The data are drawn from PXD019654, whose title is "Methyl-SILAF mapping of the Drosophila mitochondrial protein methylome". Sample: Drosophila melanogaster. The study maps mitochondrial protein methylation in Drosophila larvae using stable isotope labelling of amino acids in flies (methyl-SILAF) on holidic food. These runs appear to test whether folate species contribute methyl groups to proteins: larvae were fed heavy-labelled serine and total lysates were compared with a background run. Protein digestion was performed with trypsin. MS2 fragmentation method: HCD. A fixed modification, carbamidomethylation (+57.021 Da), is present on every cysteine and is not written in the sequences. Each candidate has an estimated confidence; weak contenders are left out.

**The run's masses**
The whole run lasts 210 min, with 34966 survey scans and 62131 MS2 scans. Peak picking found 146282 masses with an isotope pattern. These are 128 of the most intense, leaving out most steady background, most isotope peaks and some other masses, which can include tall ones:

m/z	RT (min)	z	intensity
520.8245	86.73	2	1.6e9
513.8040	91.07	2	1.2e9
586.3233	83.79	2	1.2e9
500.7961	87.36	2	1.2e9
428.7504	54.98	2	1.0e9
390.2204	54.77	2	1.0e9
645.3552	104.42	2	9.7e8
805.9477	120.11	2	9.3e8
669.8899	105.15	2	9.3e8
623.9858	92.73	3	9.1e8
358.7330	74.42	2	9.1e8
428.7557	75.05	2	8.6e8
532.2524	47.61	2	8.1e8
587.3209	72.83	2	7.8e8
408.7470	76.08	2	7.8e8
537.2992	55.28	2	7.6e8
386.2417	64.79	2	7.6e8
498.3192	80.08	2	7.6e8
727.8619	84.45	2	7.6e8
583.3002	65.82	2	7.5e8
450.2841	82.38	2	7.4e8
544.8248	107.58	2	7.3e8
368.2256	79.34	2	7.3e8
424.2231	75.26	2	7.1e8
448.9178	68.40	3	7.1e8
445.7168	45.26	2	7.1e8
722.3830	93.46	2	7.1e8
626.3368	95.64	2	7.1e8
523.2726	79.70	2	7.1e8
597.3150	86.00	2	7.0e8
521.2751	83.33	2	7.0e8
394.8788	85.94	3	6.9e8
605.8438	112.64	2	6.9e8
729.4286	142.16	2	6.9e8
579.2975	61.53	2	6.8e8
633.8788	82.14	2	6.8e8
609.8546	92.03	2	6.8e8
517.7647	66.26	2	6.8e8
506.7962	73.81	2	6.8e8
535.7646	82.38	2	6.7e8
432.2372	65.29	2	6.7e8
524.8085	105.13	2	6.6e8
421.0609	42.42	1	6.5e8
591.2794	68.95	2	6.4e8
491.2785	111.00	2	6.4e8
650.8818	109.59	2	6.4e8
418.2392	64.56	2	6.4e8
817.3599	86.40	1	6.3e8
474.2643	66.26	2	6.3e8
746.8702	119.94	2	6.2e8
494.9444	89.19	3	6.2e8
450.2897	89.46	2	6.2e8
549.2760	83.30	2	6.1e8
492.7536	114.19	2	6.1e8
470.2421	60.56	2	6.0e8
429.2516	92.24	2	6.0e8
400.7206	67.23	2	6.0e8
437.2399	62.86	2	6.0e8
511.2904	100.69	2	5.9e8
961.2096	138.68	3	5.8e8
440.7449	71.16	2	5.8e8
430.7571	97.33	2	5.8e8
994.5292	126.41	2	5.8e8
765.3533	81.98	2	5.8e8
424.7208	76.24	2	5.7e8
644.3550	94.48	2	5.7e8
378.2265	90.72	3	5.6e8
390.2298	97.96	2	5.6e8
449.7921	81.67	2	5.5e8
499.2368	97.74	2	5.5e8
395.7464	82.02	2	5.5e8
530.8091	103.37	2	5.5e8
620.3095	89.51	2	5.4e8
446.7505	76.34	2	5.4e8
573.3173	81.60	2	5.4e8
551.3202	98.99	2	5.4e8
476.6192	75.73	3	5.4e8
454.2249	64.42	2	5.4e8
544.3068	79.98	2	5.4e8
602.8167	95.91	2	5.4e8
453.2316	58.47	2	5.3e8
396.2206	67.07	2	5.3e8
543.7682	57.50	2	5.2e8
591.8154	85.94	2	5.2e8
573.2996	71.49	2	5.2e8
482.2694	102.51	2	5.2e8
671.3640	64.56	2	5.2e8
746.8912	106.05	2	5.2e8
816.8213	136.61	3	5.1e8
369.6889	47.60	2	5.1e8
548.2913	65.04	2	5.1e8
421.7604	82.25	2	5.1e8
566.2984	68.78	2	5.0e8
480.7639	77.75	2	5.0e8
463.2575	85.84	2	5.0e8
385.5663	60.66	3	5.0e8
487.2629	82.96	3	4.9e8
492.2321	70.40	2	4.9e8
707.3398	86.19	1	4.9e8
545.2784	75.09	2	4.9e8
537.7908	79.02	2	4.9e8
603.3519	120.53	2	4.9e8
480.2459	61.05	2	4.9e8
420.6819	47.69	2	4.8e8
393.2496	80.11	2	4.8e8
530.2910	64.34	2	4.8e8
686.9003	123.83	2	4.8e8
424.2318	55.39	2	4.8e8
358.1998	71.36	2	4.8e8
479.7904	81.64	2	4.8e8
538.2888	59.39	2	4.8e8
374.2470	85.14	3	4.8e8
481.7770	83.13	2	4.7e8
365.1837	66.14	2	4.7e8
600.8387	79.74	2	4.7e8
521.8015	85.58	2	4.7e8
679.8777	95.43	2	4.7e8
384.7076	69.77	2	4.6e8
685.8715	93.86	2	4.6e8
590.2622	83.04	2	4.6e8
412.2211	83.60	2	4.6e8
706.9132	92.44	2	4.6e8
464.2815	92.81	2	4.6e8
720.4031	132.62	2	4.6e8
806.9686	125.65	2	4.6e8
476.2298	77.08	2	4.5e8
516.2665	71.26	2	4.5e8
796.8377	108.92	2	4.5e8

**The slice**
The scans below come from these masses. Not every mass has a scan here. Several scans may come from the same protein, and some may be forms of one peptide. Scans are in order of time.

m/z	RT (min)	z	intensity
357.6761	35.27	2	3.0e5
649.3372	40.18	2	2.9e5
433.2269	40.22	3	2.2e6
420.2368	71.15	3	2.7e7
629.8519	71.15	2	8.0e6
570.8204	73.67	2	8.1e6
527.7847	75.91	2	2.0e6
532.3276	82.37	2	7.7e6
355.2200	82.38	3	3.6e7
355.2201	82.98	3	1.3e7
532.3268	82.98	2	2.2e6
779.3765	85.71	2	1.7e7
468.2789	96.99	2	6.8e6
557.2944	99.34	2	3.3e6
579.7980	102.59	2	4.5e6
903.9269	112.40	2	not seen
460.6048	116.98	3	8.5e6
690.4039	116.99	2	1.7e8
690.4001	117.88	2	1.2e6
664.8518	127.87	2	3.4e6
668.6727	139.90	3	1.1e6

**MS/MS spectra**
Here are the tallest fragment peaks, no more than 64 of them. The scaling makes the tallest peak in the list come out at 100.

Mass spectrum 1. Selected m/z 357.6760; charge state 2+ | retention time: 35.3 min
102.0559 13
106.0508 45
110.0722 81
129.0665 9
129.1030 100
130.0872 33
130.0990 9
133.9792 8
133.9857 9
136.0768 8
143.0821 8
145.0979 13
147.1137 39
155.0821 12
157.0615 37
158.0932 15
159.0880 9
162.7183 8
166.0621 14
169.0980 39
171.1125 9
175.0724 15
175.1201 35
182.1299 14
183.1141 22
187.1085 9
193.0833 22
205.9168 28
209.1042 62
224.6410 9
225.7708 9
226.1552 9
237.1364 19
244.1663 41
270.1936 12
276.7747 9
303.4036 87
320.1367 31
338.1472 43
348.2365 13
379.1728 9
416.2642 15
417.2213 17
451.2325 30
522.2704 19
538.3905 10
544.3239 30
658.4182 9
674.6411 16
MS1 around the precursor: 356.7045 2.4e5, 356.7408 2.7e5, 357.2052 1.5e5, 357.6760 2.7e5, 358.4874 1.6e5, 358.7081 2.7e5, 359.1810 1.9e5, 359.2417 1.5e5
Identified fragments:
- 106.0508: y1 +S
- 193.0833: y2 +S
- 209.1042: b2 +HA
- 338.1472: b3 +E
- 451.2325: b4 +I
- 522.2704: b5 +A
- 175.0724: y2-H2O
- 320.1367: b3-H2O
- 102.0559: imm(E)
- 110.0722: imm(H)
Best hit: HAEIASS
Match probability: 0.95
Protein: GEO11443p1 (UQCR-6.4, Q500Y7)

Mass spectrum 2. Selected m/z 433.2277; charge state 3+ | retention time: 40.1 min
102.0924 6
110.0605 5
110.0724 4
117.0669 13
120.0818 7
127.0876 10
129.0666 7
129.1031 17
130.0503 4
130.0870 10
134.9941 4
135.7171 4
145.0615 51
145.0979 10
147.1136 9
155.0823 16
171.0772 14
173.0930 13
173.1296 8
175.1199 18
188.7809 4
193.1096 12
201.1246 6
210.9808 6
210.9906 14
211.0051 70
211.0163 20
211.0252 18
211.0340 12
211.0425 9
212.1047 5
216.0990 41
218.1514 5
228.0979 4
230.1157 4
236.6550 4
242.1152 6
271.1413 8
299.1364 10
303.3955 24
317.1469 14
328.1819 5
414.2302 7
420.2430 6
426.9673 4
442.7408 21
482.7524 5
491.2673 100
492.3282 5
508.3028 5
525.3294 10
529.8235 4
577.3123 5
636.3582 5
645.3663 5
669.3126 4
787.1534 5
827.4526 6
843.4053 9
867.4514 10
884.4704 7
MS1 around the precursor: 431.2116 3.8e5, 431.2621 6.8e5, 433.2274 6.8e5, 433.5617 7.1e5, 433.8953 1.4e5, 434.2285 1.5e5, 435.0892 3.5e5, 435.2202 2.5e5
Identified fragments:
- 175.1199: y1 +R
- 525.3294: y4 +PRP
- 827.4526: y8
- 414.2302: y8^2+
- 884.4704: y9 +G
- 442.7408: y9^2+
- 491.2673: y10^2+ +P
- 577.3123: y12^2+ +AT
- 145.0615: b2 +SG
- 216.0990: b3 +A
- 317.1469: b4 +T
- 508.3028: y4-NH3
- 636.3582: y6-NH3
- 867.4514: y9-NH3
- 482.7524: y10-NH3^2+
- 299.1364: b4-H2O
- 117.0669: a2
- 127.0876: PG-CO internal
- 129.0666: GA internal
- 145.0979: AT-CO internal
- 155.0823: PG internal
- 173.0930: AT internal
- 212.1047: GAT-H2O internal
- 230.1157: GAT internal
- 242.1152: PGS internal
Best hit: SGATPGSSGAPRPR
Match probability: 0.99
Protein: Protein phosphatase (Dmel\CG12091, Q9W0E2)

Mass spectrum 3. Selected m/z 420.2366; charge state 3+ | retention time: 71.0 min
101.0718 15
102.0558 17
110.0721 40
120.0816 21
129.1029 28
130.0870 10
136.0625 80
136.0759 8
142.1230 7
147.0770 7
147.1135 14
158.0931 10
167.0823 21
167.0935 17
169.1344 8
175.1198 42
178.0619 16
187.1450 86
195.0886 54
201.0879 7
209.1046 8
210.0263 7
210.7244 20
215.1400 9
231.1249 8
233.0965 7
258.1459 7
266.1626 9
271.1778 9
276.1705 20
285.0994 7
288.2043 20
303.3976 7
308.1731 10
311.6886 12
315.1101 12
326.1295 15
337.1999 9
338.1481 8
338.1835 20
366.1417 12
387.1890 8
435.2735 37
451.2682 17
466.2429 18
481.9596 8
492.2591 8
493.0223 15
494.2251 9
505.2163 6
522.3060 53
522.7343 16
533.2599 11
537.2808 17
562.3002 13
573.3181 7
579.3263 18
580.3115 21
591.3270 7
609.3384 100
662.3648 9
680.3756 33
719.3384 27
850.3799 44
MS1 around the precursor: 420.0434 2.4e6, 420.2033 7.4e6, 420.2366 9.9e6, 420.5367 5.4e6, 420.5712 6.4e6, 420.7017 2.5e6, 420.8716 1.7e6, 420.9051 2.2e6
Identified fragments:
- 175.1198: y1 +R
- 288.2043: y2 +I
- 435.2735: y3 +F
- 522.3060: y4 +S
- 609.3384: y5 +S
- 680.3756: y6 +A
- 308.1731: y8^3+ +EI
- 266.1626: b2 +KH
- 337.1999: b3 +A
- 466.2429: b4 +E
- 579.3263: b5 +I
- 158.0931: y1-NH3
- 271.1778: y2-NH3
- 591.3270: y5-H2O
- 662.3648: y6-H2O
- 562.3002: b5-NH3
- 338.1481: HAE internal
- 102.0558: imm(E)
- 110.0721: imm(H)
- 120.0816: imm(F)
Best hit: KHAEIASSFIR
Match probability: 0.99
Protein: GEO11443p1 (UQCR-6.4, Q500Y7)

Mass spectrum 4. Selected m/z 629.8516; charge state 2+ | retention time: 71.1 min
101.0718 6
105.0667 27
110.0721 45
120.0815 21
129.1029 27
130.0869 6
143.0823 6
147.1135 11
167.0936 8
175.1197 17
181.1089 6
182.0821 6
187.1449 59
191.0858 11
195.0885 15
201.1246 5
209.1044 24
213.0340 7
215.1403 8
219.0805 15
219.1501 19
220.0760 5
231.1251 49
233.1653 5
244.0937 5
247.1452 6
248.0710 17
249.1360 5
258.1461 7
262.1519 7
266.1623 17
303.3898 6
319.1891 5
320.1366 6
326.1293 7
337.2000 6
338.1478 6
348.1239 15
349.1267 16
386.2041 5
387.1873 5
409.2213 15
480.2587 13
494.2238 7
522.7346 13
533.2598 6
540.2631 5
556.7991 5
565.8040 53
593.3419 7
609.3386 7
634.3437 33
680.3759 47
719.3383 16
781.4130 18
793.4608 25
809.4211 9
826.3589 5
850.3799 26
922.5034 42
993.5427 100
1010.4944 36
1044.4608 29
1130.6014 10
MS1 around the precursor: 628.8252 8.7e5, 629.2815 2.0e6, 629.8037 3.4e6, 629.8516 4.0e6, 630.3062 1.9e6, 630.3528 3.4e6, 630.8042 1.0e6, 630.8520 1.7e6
The same neutral mass as scan 3, in a different charge state and at about the same time. The peaks in common include that scan's b2, b3, y1, y5 and y6.
Identified fragments:
- 175.1197: y1 +R
- 609.3386: y5
- 680.3759: y6 +A
- 793.4608: y7 +I
- 922.5034: y8 +E
- 993.5427: y9 +A
- 1130.6014: y10 +H
- 565.8040: y10^2+
- 266.1623: b2 +KH
- 337.2000: b3 +A
- 556.7991: y10-H2O^2+
- 249.1360: b2-NH3
- 319.1891: b3-H2O
- 320.1366: HAE-H2O internal
- 338.1478: HAE internal
- 110.0721: imm(H)
- 120.0815: imm(F)
Best hit: KHAEIASSFIR
Match probability: 0.99
Protein: GEO11443p1 (UQCR-6.4, Q500Y7)
Probably mixed in: TIGHMWEQEK/2 at m/z 629.81, with y1 147.1135, b2 215.1403, b4 409.2213, y4 533.2598, b5 540.2631, y5 719.3383, y6 850.3799, y8 1044.4608

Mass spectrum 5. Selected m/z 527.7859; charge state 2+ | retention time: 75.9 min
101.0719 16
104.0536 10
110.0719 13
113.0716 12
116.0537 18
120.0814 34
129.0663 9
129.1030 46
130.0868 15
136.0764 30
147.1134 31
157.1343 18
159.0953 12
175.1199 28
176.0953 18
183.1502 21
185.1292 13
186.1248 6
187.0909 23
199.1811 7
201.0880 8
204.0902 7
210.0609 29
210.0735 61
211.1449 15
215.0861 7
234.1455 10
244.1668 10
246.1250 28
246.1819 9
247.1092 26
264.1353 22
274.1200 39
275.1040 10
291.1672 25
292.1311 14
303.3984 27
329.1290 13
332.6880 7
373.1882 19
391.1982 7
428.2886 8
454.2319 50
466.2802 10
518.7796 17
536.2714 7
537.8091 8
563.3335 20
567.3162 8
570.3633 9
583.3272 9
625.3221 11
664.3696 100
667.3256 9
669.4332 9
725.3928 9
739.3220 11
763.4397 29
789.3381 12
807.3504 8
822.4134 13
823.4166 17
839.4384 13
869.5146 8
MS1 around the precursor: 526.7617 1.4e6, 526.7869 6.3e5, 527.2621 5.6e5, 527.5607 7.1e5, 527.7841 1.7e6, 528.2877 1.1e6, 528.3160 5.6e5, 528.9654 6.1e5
Identified fragments:
- 147.1134: y1 +K
- 234.1455: y2 +S
- 291.1672: y3 +G
- 454.2319: y4 +Y
- 567.3162: y5 +I
- 664.3696: y6 +P
- 332.6880: y6^2+
- 763.4397: y7 +V
- 292.1311: b2 +QY
- 391.1982: b3 +V
- 129.1030: y1-H2O
- 130.0868: y1-NH3
- 274.1200: b2-H2O
- 275.1040: b2-NH3
- 373.1882: b3-H2O
- 583.3272: b5-H2O
- 101.0719: a1
- 264.1353: a2
- 518.7796: precursor-H2O^2+
- 136.0764: imm(Y)
Best hit: QYVPIYGSK
Match probability: 0.99
Protein: GEO11443p1 (UQCR-6.4, Q500Y7)

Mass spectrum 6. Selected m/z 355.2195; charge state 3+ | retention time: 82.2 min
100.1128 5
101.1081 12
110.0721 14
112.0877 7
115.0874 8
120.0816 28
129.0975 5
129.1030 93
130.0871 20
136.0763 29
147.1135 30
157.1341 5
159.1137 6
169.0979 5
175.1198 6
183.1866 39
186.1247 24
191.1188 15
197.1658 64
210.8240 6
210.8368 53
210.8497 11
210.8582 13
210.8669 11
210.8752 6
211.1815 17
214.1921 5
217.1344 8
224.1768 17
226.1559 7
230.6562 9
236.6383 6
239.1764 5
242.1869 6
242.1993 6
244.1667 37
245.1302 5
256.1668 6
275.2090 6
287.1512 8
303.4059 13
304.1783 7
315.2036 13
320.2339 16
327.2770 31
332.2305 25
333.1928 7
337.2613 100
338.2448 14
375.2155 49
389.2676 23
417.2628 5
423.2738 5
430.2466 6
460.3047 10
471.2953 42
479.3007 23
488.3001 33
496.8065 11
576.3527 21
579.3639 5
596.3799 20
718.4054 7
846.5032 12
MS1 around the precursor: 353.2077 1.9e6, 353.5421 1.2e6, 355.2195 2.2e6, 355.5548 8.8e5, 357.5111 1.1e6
Identified fragments:
- 147.1135: y1 +K
- 275.2090: y2 +K
- 332.2305: y3 +G
- 479.3007: y4 +F
- 576.3527: y5 +P
- 423.2738: y7^2+ +RI
- 496.8065: y8^2+ +F
- 375.2155: b3 +AFR
- 488.3001: b4 +I
- 129.1030: y1-H2O
- 130.0871: y1-NH3
- 315.2036: y3-NH3
- 191.1188: a2
- 460.3047: a4
- 333.1928: FGK internal
- 417.2628: FRI internal
- 430.2466: PFGK internal
- 101.1081: imm(K)
- 112.0877: imm(R-NH3)
- 120.0816: imm(F)
Best hit: AFRIPFGKK
Match probability: 0.99
Protein: GEO11443p1 (UQCR-6.4, Q500Y7)

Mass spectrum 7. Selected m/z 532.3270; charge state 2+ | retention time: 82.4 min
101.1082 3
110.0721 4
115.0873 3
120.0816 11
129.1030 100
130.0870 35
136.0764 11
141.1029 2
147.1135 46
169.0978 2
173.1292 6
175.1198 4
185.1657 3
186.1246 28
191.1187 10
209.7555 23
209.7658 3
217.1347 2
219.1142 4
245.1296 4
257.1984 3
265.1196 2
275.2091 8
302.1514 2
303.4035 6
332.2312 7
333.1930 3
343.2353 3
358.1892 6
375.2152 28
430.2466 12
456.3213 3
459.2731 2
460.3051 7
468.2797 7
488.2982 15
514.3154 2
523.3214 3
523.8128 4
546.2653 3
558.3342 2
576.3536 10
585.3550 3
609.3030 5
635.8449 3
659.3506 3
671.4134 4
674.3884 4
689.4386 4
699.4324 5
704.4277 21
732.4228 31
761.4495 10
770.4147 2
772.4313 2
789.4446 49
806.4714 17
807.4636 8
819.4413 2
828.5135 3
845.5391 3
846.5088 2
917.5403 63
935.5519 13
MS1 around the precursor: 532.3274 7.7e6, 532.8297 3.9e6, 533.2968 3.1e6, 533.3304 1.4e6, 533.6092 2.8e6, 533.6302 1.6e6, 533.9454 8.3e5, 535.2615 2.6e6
Same neutral mass as scan 6, at another charge and at about the same time. Recurring here: that scan's b3, b4, y1, y2, y3 and y5.
Identified fragments:
- 147.1135: y1 +K
- 275.2091: y2 +K
- 332.2312: y3 +G
- 576.3536: y5 +PF
- 689.4386: y6 +I
- 845.5391: y7 +R
- 219.1142: b2 +AF
- 375.2152: b3 +R
- 488.2982: b4 +I
- 585.3550: b5 +P
- 732.4228: b6 +F
- 789.4446: b7 +G
- 917.5403: b8 +K
- 459.2731: b8^2+
- 129.1030: y1-H2O
- 130.0870: y1-NH3
- 257.1984: y2-H2O
- 828.5135: y7-NH3
- 358.1892: b3-NH3
- 191.1187: a2
- 460.3051: a4
- 704.4277: a6
- 761.4495: a7
- 523.3214: precursor-H2O^2+
- 523.8128: precursor-NH3^2+
- 186.1246: GK internal
- 217.1347: PF-CO internal
- 245.1296: PF internal
- 302.1514: PFG internal
- 333.1930: FGK internal
- 430.2466: PFGK internal
- 514.3154: FRIP internal
- 101.1082: imm(K)
- 120.0816: imm(F)
Best hit: AFRIPFGKK
Match probability: 0.99
Protein: GEO11443p1 (UQCR-6.4, Q500Y7)

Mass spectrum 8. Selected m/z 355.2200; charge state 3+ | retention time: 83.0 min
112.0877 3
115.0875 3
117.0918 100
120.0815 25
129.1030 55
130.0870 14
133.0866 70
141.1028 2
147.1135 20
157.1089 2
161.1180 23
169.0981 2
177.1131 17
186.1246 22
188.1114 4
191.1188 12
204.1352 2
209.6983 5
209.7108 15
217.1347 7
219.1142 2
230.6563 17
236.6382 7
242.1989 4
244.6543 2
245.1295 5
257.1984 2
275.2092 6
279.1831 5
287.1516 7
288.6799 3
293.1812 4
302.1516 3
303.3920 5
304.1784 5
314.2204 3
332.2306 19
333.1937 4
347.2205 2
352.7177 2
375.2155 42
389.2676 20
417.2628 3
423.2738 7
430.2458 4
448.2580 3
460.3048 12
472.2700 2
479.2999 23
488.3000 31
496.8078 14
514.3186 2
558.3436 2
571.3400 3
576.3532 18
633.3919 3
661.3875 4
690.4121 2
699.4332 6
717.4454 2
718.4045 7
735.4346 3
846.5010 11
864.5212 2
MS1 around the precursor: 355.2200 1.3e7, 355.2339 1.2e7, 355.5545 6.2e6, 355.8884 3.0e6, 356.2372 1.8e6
The same neutral mass as scan 7, in a different charge state. Shared peaks include that scan's b2, b3, b4, y1, y2, y3 and y5.
Identified fragments:
- 147.1135: y1 +K
- 275.2092: y2 +K
- 332.2306: y3 +G
- 479.2999: y4 +F
- 576.3532: y5 +P
- 288.6799: y5^2+
- 423.2738: y7^2+ +RI
- 496.8078: y8^2+ +F
- 219.1142: b2 +AF
- 375.2155: b3 +R
- 188.1114: b3^2+
- 488.3000: b4 +I
- 244.6543: b4^2+
- 293.1812: b5^2+ +P
- 129.1030: y1-H2O
- 130.0870: y1-NH3
- 257.1984: y2-H2O
- 314.2204: y3-H2O
- 191.1188: a2
- 347.2205: a3
- 460.3048: a4
- 302.1516: PFG internal
- 333.1937: FGK internal
- 417.2628: FRI internal
- 430.2458: PFGK internal
- 514.3186: FRIP internal
- 112.0877: imm(R-NH3)
- 120.0815: imm(F)
Best hit: AFRIPFGKK
Match probability: 0.99
Protein: GEO11443p1 (UQCR-6.4, Q500Y7)

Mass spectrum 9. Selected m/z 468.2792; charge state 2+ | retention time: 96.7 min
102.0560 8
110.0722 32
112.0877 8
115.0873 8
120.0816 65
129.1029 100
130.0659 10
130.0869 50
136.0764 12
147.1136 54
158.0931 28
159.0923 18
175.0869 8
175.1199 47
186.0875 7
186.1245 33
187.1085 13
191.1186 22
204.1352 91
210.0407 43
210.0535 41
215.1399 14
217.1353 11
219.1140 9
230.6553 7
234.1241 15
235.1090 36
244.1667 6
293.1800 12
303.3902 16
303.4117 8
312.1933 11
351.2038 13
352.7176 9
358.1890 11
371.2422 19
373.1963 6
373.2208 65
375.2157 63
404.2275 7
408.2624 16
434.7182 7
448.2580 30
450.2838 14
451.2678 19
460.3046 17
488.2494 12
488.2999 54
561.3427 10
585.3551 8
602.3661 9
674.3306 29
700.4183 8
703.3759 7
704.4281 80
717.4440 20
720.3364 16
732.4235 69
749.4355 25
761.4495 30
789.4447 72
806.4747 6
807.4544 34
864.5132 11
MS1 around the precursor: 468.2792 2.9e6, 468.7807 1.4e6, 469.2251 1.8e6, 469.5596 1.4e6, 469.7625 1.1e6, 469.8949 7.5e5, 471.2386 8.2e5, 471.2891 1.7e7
Compared with scan 6, the neutral mass is about 128.09 Da lighter. The peaks in common include that scan's b3, b4 and y1. Shifted by that mass: scan 6's y3 to 204.1352 (y2 here), y4 to 351.2038 (y3 here), y5 to 448.2580 (y4 here).
Identified fragments:
- 147.1136: y1 +K
- 204.1352: y2 +G
- 351.2038: y3 +F
- 448.2580: y4 +P
- 561.3427: y5 +I
- 717.4440: y6 +R
- 864.5132: y7 +F
- 219.1140: b2 +AF
- 375.2157: b3 +R
- 488.2999: b4 +I
- 585.3551: b5 +P
- 293.1800: b5^2+
- 732.4235: b6 +F
- 789.4447: b7 +G
- 129.1029: y1-H2O
- 130.0869: y1-NH3
- 186.1245: y2-H2O
- 187.1085: y2-NH3
- 700.4183: y6-NH3
- 358.1890: b3-NH3
- 191.1186: a2
- 460.3046: a4
- 704.4281: a6
- 761.4495: a7
- 112.0877: imm(R-NH3)
- 120.0816: imm(F)
Best hit: AFRIPFGK
Match probability: 0.99
Protein: GEO11443p1 (UQCR-6.4, Q500Y7)

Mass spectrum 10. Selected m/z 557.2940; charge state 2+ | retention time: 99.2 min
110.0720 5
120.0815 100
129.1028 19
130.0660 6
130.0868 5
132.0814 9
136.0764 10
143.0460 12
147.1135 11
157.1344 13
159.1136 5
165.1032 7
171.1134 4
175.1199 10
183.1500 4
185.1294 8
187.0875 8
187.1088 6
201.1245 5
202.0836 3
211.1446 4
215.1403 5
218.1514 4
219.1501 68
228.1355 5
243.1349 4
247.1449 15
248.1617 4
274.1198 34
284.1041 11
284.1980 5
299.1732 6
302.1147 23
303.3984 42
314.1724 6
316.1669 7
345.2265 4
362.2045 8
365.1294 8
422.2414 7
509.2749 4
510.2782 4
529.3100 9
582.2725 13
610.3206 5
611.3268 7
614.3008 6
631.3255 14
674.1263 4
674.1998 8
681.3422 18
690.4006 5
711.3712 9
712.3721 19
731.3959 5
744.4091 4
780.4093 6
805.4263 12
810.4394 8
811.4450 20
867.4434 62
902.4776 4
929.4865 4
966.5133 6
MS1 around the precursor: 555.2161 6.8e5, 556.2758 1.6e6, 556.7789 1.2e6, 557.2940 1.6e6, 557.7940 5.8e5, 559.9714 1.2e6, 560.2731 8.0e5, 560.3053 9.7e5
Identified fragments:
- 147.1135: y1 +K
- 218.1514: y2 +A
- 422.2414: y4 +GF
- 582.2725: y5 +C
- 681.3422: y6 +V
- 780.4093: y7 +V
- 867.4434: y8 +S
- 966.5133: y9 +V
- 247.1449: b2 +FV
- 129.1028: y1-H2O
- 130.0868: y1-NH3
- 201.1245: y2-NH3
- 316.1669: b3-H2O
- 219.1501: a2
- 159.1136: VS-CO internal
- 187.1088: VS internal
- 365.1294: CGF internal
- 120.0815: imm(F)
Best hit: FVSVVCGFAK
Match probability: 0.99
Protein: Protein phosphatase (Dmel\CG12091, Q9W0E2)
Probably mixed in: DWVTTFNTK/2 at m/z 556.28, with y2 248.1617, b2 302.1147, y3 362.2045, y4 509.2749, y5 610.3206, y6 711.3712, y7 810.4394

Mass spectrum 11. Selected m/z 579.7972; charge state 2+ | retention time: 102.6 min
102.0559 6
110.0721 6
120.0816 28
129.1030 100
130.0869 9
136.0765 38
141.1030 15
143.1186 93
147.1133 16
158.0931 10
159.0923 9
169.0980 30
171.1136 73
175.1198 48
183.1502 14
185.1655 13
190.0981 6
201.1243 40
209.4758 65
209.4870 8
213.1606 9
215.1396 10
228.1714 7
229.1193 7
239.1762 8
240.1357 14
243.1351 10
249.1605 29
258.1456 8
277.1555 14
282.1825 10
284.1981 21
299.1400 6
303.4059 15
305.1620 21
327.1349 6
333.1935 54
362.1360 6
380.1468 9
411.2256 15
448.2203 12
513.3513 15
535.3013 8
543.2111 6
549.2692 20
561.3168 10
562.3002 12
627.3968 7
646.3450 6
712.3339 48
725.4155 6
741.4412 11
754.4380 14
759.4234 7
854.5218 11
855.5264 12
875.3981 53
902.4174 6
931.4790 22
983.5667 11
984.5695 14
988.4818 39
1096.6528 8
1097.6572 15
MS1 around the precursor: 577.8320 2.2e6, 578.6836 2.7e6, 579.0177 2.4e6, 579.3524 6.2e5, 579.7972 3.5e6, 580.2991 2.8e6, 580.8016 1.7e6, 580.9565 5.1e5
Identified fragments:
- 147.1133: y1 +K
- 333.1935: y2 +W
- 448.2203: y3 +D
- 549.2692: y4 +T
- 712.3339: y5 +Y
- 875.3981: y6 +Y
- 988.4818: y7 +L
- 171.1136: b2 +AV
- 284.1981: b3 +L
- 129.1030: y1-H2O
- 130.0869: y1-NH3
- 143.1186: a2
- 362.1360: YTD-H2O internal
- 380.1468: YTD internal
- 543.2111: YYTD internal
- 136.0765: imm(Y)
- 159.0923: imm(W)
Best hit: AVLYYTDWK
Match probability: 0.99
Protein: GEO11443p1 (UQCR-6.4, Q500Y7)

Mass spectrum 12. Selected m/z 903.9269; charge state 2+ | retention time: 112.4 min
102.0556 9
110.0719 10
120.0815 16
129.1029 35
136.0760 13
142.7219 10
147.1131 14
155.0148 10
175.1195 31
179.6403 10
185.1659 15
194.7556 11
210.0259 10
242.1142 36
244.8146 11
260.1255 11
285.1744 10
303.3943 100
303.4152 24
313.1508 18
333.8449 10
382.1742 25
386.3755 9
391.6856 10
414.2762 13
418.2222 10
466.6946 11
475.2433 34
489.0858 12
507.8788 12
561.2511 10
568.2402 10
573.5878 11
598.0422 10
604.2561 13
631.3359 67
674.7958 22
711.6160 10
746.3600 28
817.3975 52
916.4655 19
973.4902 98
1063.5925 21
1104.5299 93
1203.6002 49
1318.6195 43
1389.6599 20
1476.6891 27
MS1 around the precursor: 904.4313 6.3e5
Identified fragments:
- 175.1195: y1 +R
- 418.2222: y3 +GW
- 475.2433: y4 +G
- 631.3359: y6 +GV
- 746.3600: y7 +D
- 817.3975: y8 +A
- 916.4655: y9 +V
- 973.4902: y10 +G
- 1104.5299: y11 +M
- 1203.6002: y12 +V
- 1318.6195: y13 +D
- 1389.6599: y14 +A
- 1476.6891: y15 +S
- 260.1255: b3 +AST
- 604.2561: b7
- 242.1142: b3-H2O
- 313.1508: b4-H2O
Best hit: ASTASADVMGVADGVGGWR
Match probability: 0.99
Protein: Protein phosphatase (Dmel\CG12091, Q9W0E2)

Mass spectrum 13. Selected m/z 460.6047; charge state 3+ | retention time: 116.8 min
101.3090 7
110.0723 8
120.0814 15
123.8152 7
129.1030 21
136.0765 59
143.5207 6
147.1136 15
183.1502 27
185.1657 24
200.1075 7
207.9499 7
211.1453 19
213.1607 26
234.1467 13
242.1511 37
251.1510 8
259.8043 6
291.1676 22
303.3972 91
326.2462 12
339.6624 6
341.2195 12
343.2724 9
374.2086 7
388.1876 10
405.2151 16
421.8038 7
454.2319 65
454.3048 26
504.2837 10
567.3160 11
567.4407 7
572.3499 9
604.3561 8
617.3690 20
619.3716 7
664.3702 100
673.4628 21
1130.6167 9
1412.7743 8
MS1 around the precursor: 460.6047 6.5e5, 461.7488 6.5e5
Compared with scan 5, the neutral mass is about 325.24 Da heavier. Recurring here: scan 5's y1, y2, y3, y4, y5 and y6. Moved by the same mass: scan 5's b2 to 617.3690 (b5 here).
Identified fragments:
- 147.1136: y1 +K
- 234.1467: y2 +S
- 291.1676: y3 +G
- 454.2319: y4 +Y
- 567.3160: y5 +I
- 664.3702: y6 +P
- 213.1607: b2 +LV
- 326.2462: b3 +L
- 454.3048: b4 +Q
- 617.3690: b5 +Y
- 129.1030: y1-H2O
- 185.1657: a2
- 183.1502: PI-CO internal
- 211.1453: PI internal
- 242.1511: LQ internal
- 341.2195: VLQ internal
- 374.2086: PIY internal
- 405.2151: LQY internal
- 504.2837: VLQY internal
- 136.0765: imm(Y)
Best hit: LVLQYVPIYGSK
Match probability: 0.99
Protein: GEO11443p1 (UQCR-6.4, Q500Y7)

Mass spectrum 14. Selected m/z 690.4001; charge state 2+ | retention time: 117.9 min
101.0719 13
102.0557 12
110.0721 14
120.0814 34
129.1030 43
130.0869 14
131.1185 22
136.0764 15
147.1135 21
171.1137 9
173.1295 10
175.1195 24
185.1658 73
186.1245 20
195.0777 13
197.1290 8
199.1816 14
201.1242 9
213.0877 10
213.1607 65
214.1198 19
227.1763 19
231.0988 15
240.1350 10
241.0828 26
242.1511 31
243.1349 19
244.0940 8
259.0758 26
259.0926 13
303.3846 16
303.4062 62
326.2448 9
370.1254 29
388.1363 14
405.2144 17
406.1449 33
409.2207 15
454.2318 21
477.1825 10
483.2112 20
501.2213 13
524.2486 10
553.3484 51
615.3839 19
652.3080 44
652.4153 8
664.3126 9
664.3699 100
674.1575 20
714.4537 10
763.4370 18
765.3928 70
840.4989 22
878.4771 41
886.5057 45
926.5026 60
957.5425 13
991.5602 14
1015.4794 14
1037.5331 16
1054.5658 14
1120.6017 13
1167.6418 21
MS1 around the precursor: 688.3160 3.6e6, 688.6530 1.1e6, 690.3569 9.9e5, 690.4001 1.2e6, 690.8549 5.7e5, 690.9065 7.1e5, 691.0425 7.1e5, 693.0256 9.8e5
The same neutral mass as scan 13, at another charge. Shared peaks include scan 13's b2, b3, y1, y4 and y6.
Identified fragments:
- 147.1135: y1 +K
- 454.2318: y4 +YGS
- 664.3699: y6 +PI
- 763.4370: y7 +V
- 926.5026: y8 +Y
- 1054.5658: y9 +Q
- 1167.6418: y10 +L
- 213.1607: b2 +LV
- 326.2448: b3 +L
- 129.1030: y1-H2O
- 130.0869: y1-NH3
- 1037.5331: y9-NH3
- 185.1658: a2
- 405.2144: LQY internal
- 101.0719: imm(Q)
- 136.0764: imm(Y)
Best hit: LVLQYVPIYGSK
Match probability: 0.90
Protein: GEO11443p1 (UQCR-6.4, Q500Y7)
Probably mixed in: EEELLLQDFSR/2 at m/z 689.85, with y1 175.1195, b2 259.0926, b3 388.1363, y3 409.2207, b4 501.2213, y4 524.2486, y5 652.3080, y6 765.3928, y7 878.4771, y8 991.5602, y9 1120.6017

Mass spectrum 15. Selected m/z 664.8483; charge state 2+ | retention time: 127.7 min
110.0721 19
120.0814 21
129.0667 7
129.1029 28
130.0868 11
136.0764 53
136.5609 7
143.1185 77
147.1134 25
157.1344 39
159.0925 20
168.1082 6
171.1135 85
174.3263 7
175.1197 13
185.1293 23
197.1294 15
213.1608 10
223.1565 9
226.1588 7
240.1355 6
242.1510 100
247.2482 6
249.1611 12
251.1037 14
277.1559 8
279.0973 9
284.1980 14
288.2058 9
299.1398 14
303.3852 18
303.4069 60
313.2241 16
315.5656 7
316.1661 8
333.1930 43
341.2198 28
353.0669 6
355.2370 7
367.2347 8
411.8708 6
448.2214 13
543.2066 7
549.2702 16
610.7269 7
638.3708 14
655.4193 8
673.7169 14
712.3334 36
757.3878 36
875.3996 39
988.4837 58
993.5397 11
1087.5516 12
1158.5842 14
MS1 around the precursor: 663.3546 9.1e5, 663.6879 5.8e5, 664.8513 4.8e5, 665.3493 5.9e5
Compared with scan 11, this peptide measures about 170.10 Da heavier. Shared peaks include scan 11's y1, y2, y3, y4, y5, y6 and y7. Shifted by that mass: that scan's b2 to 341.2198 (b4 here).
Identified fragments:
- 147.1134: y1 +K
- 333.1930: y2 +W
- 448.2214: y3 +D
- 549.2702: y4 +T
- 712.3334: y5 +Y
- 875.3996: y6 +Y
- 988.4837: y7 +L
- 1087.5516: y8 +V
- 1158.5842: y9 +A
- 171.1135: b2 +GL
- 242.1510: b3 +A
- 341.2198: b4 +V
- 129.1029: y1-H2O
- 130.0868: y1-NH3
- 316.1661: y2-NH3
- 143.1185: a2
- 313.2241: a4
- 157.1344: LA-CO internal
- 185.1293: LA internal
- 213.1608: VL internal
- 249.1611: LY-CO internal
- 277.1559: LY internal
- 284.1980: LAV internal
- 136.0764: imm(Y)
- 159.0925: imm(W)
Best hit: GLAVLYYTDWK
Match probability: 0.99
Protein: GEO11443p1 (UQCR-6.4, Q500Y7)

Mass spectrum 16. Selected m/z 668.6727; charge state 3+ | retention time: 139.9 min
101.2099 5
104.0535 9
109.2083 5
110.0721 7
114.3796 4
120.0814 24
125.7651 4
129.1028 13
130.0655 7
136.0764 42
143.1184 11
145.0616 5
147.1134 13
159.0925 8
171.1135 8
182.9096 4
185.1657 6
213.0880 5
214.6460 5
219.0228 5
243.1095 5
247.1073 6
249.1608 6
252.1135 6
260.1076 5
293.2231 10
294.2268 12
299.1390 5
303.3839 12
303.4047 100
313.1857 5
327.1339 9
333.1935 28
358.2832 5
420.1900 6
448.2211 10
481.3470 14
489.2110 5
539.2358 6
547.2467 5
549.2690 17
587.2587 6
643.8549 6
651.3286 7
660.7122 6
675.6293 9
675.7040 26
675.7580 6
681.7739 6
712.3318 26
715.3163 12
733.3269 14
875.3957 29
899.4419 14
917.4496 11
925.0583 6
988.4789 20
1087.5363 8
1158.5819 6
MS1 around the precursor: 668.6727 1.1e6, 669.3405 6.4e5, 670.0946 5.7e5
Relative to scan 15, the neutral mass is about 675.31 Da heavier. Shared peaks include scan 15's y1, y2, y3, y4, y5, y6, y7 and y9. Moved by the same mass: that scan's b3 to 917.4496 (b12 here).
Identified fragments:
- 147.1134: y1 +K
- 333.1935: y2 +W
- 448.2211: y3 +D
- 549.2690: y4 +T
- 712.3318: y5 +Y
- 875.3957: y6 +Y
- 988.4789: y7 +L
- 1158.5819: y9 +AV
- 145.0616: b2 +SG
- 420.1900: b5 +AGF
- 733.3269: b10
- 917.4496: b12 +LA
- 129.1028: y1-H2O
- 587.2587: b8-H2O
- 715.3163: b10-H2O
- 899.4419: b12-H2O
- 143.1184: GL-CO internal
- 171.1135: GL internal
- 299.1390: YY-CO internal
- 313.1857: AAGL internal
- 327.1339: YY internal
- 120.0814: imm(F)
- 136.0764: imm(Y)
- 159.0925: imm(W)
Best hit: SGAGFGGAAGLAVLYYTDWK
Match probability: 0.99
Protein: GEO11443p1 (UQCR-6.4, Q500Y7)

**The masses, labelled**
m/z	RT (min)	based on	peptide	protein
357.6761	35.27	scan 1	HAEIASS	UQCR-6.4
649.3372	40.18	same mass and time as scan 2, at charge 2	SGATPGSSGAPRPR	Protein phosphatase (Q9W0E2)
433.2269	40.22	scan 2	SGATPGSSGAPRPR	Protein phosphatase (Q9W0E2)
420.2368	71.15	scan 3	KHAEIASSFIR	UQCR-6.4
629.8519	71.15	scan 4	KHAEIASSFIR	UQCR-6.4
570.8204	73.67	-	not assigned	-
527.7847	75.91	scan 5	QYVPIYGSK	UQCR-6.4
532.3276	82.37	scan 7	AFRIPFGKK	UQCR-6.4
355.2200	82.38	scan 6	AFRIPFGKK	UQCR-6.4
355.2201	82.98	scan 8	AFRIPFGKK	UQCR-6.4
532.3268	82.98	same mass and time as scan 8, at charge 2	AFRIPFGKK	UQCR-6.4
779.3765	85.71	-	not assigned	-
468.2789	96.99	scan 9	AFRIPFGK	UQCR-6.4
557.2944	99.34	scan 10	FVSVVCGFAK	Protein phosphatase (Q9W0E2)
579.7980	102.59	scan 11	AVLYYTDWK	UQCR-6.4
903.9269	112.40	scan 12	ASTASADVMGVADGVGGWR	Protein phosphatase (Q9W0E2)
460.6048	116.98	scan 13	LVLQYVPIYGSK	UQCR-6.4
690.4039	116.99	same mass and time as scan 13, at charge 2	LVLQYVPIYGSK	UQCR-6.4
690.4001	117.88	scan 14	LVLQYVPIYGSK	UQCR-6.4
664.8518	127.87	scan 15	GLAVLYYTDWK	UQCR-6.4
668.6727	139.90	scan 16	SGAGFGGAAGLAVLYYTDWK	UQCR-6.4

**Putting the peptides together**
- Scans 1, 3, 4, 5, 6, 7, 8, 9, 11, 13, 14, 15 and 16: 9 peptides of GEO11443p1 (UQCR-6.4, Q500Y7). These scans cover residues 2-52 of its 57 residues.
- Scans 2, 10 and 12: 3 peptides of Protein phosphatase (Dmel\CG12091, Q9W0E2). These scans cover residues 42-65 and 85-103 of its 321 residues.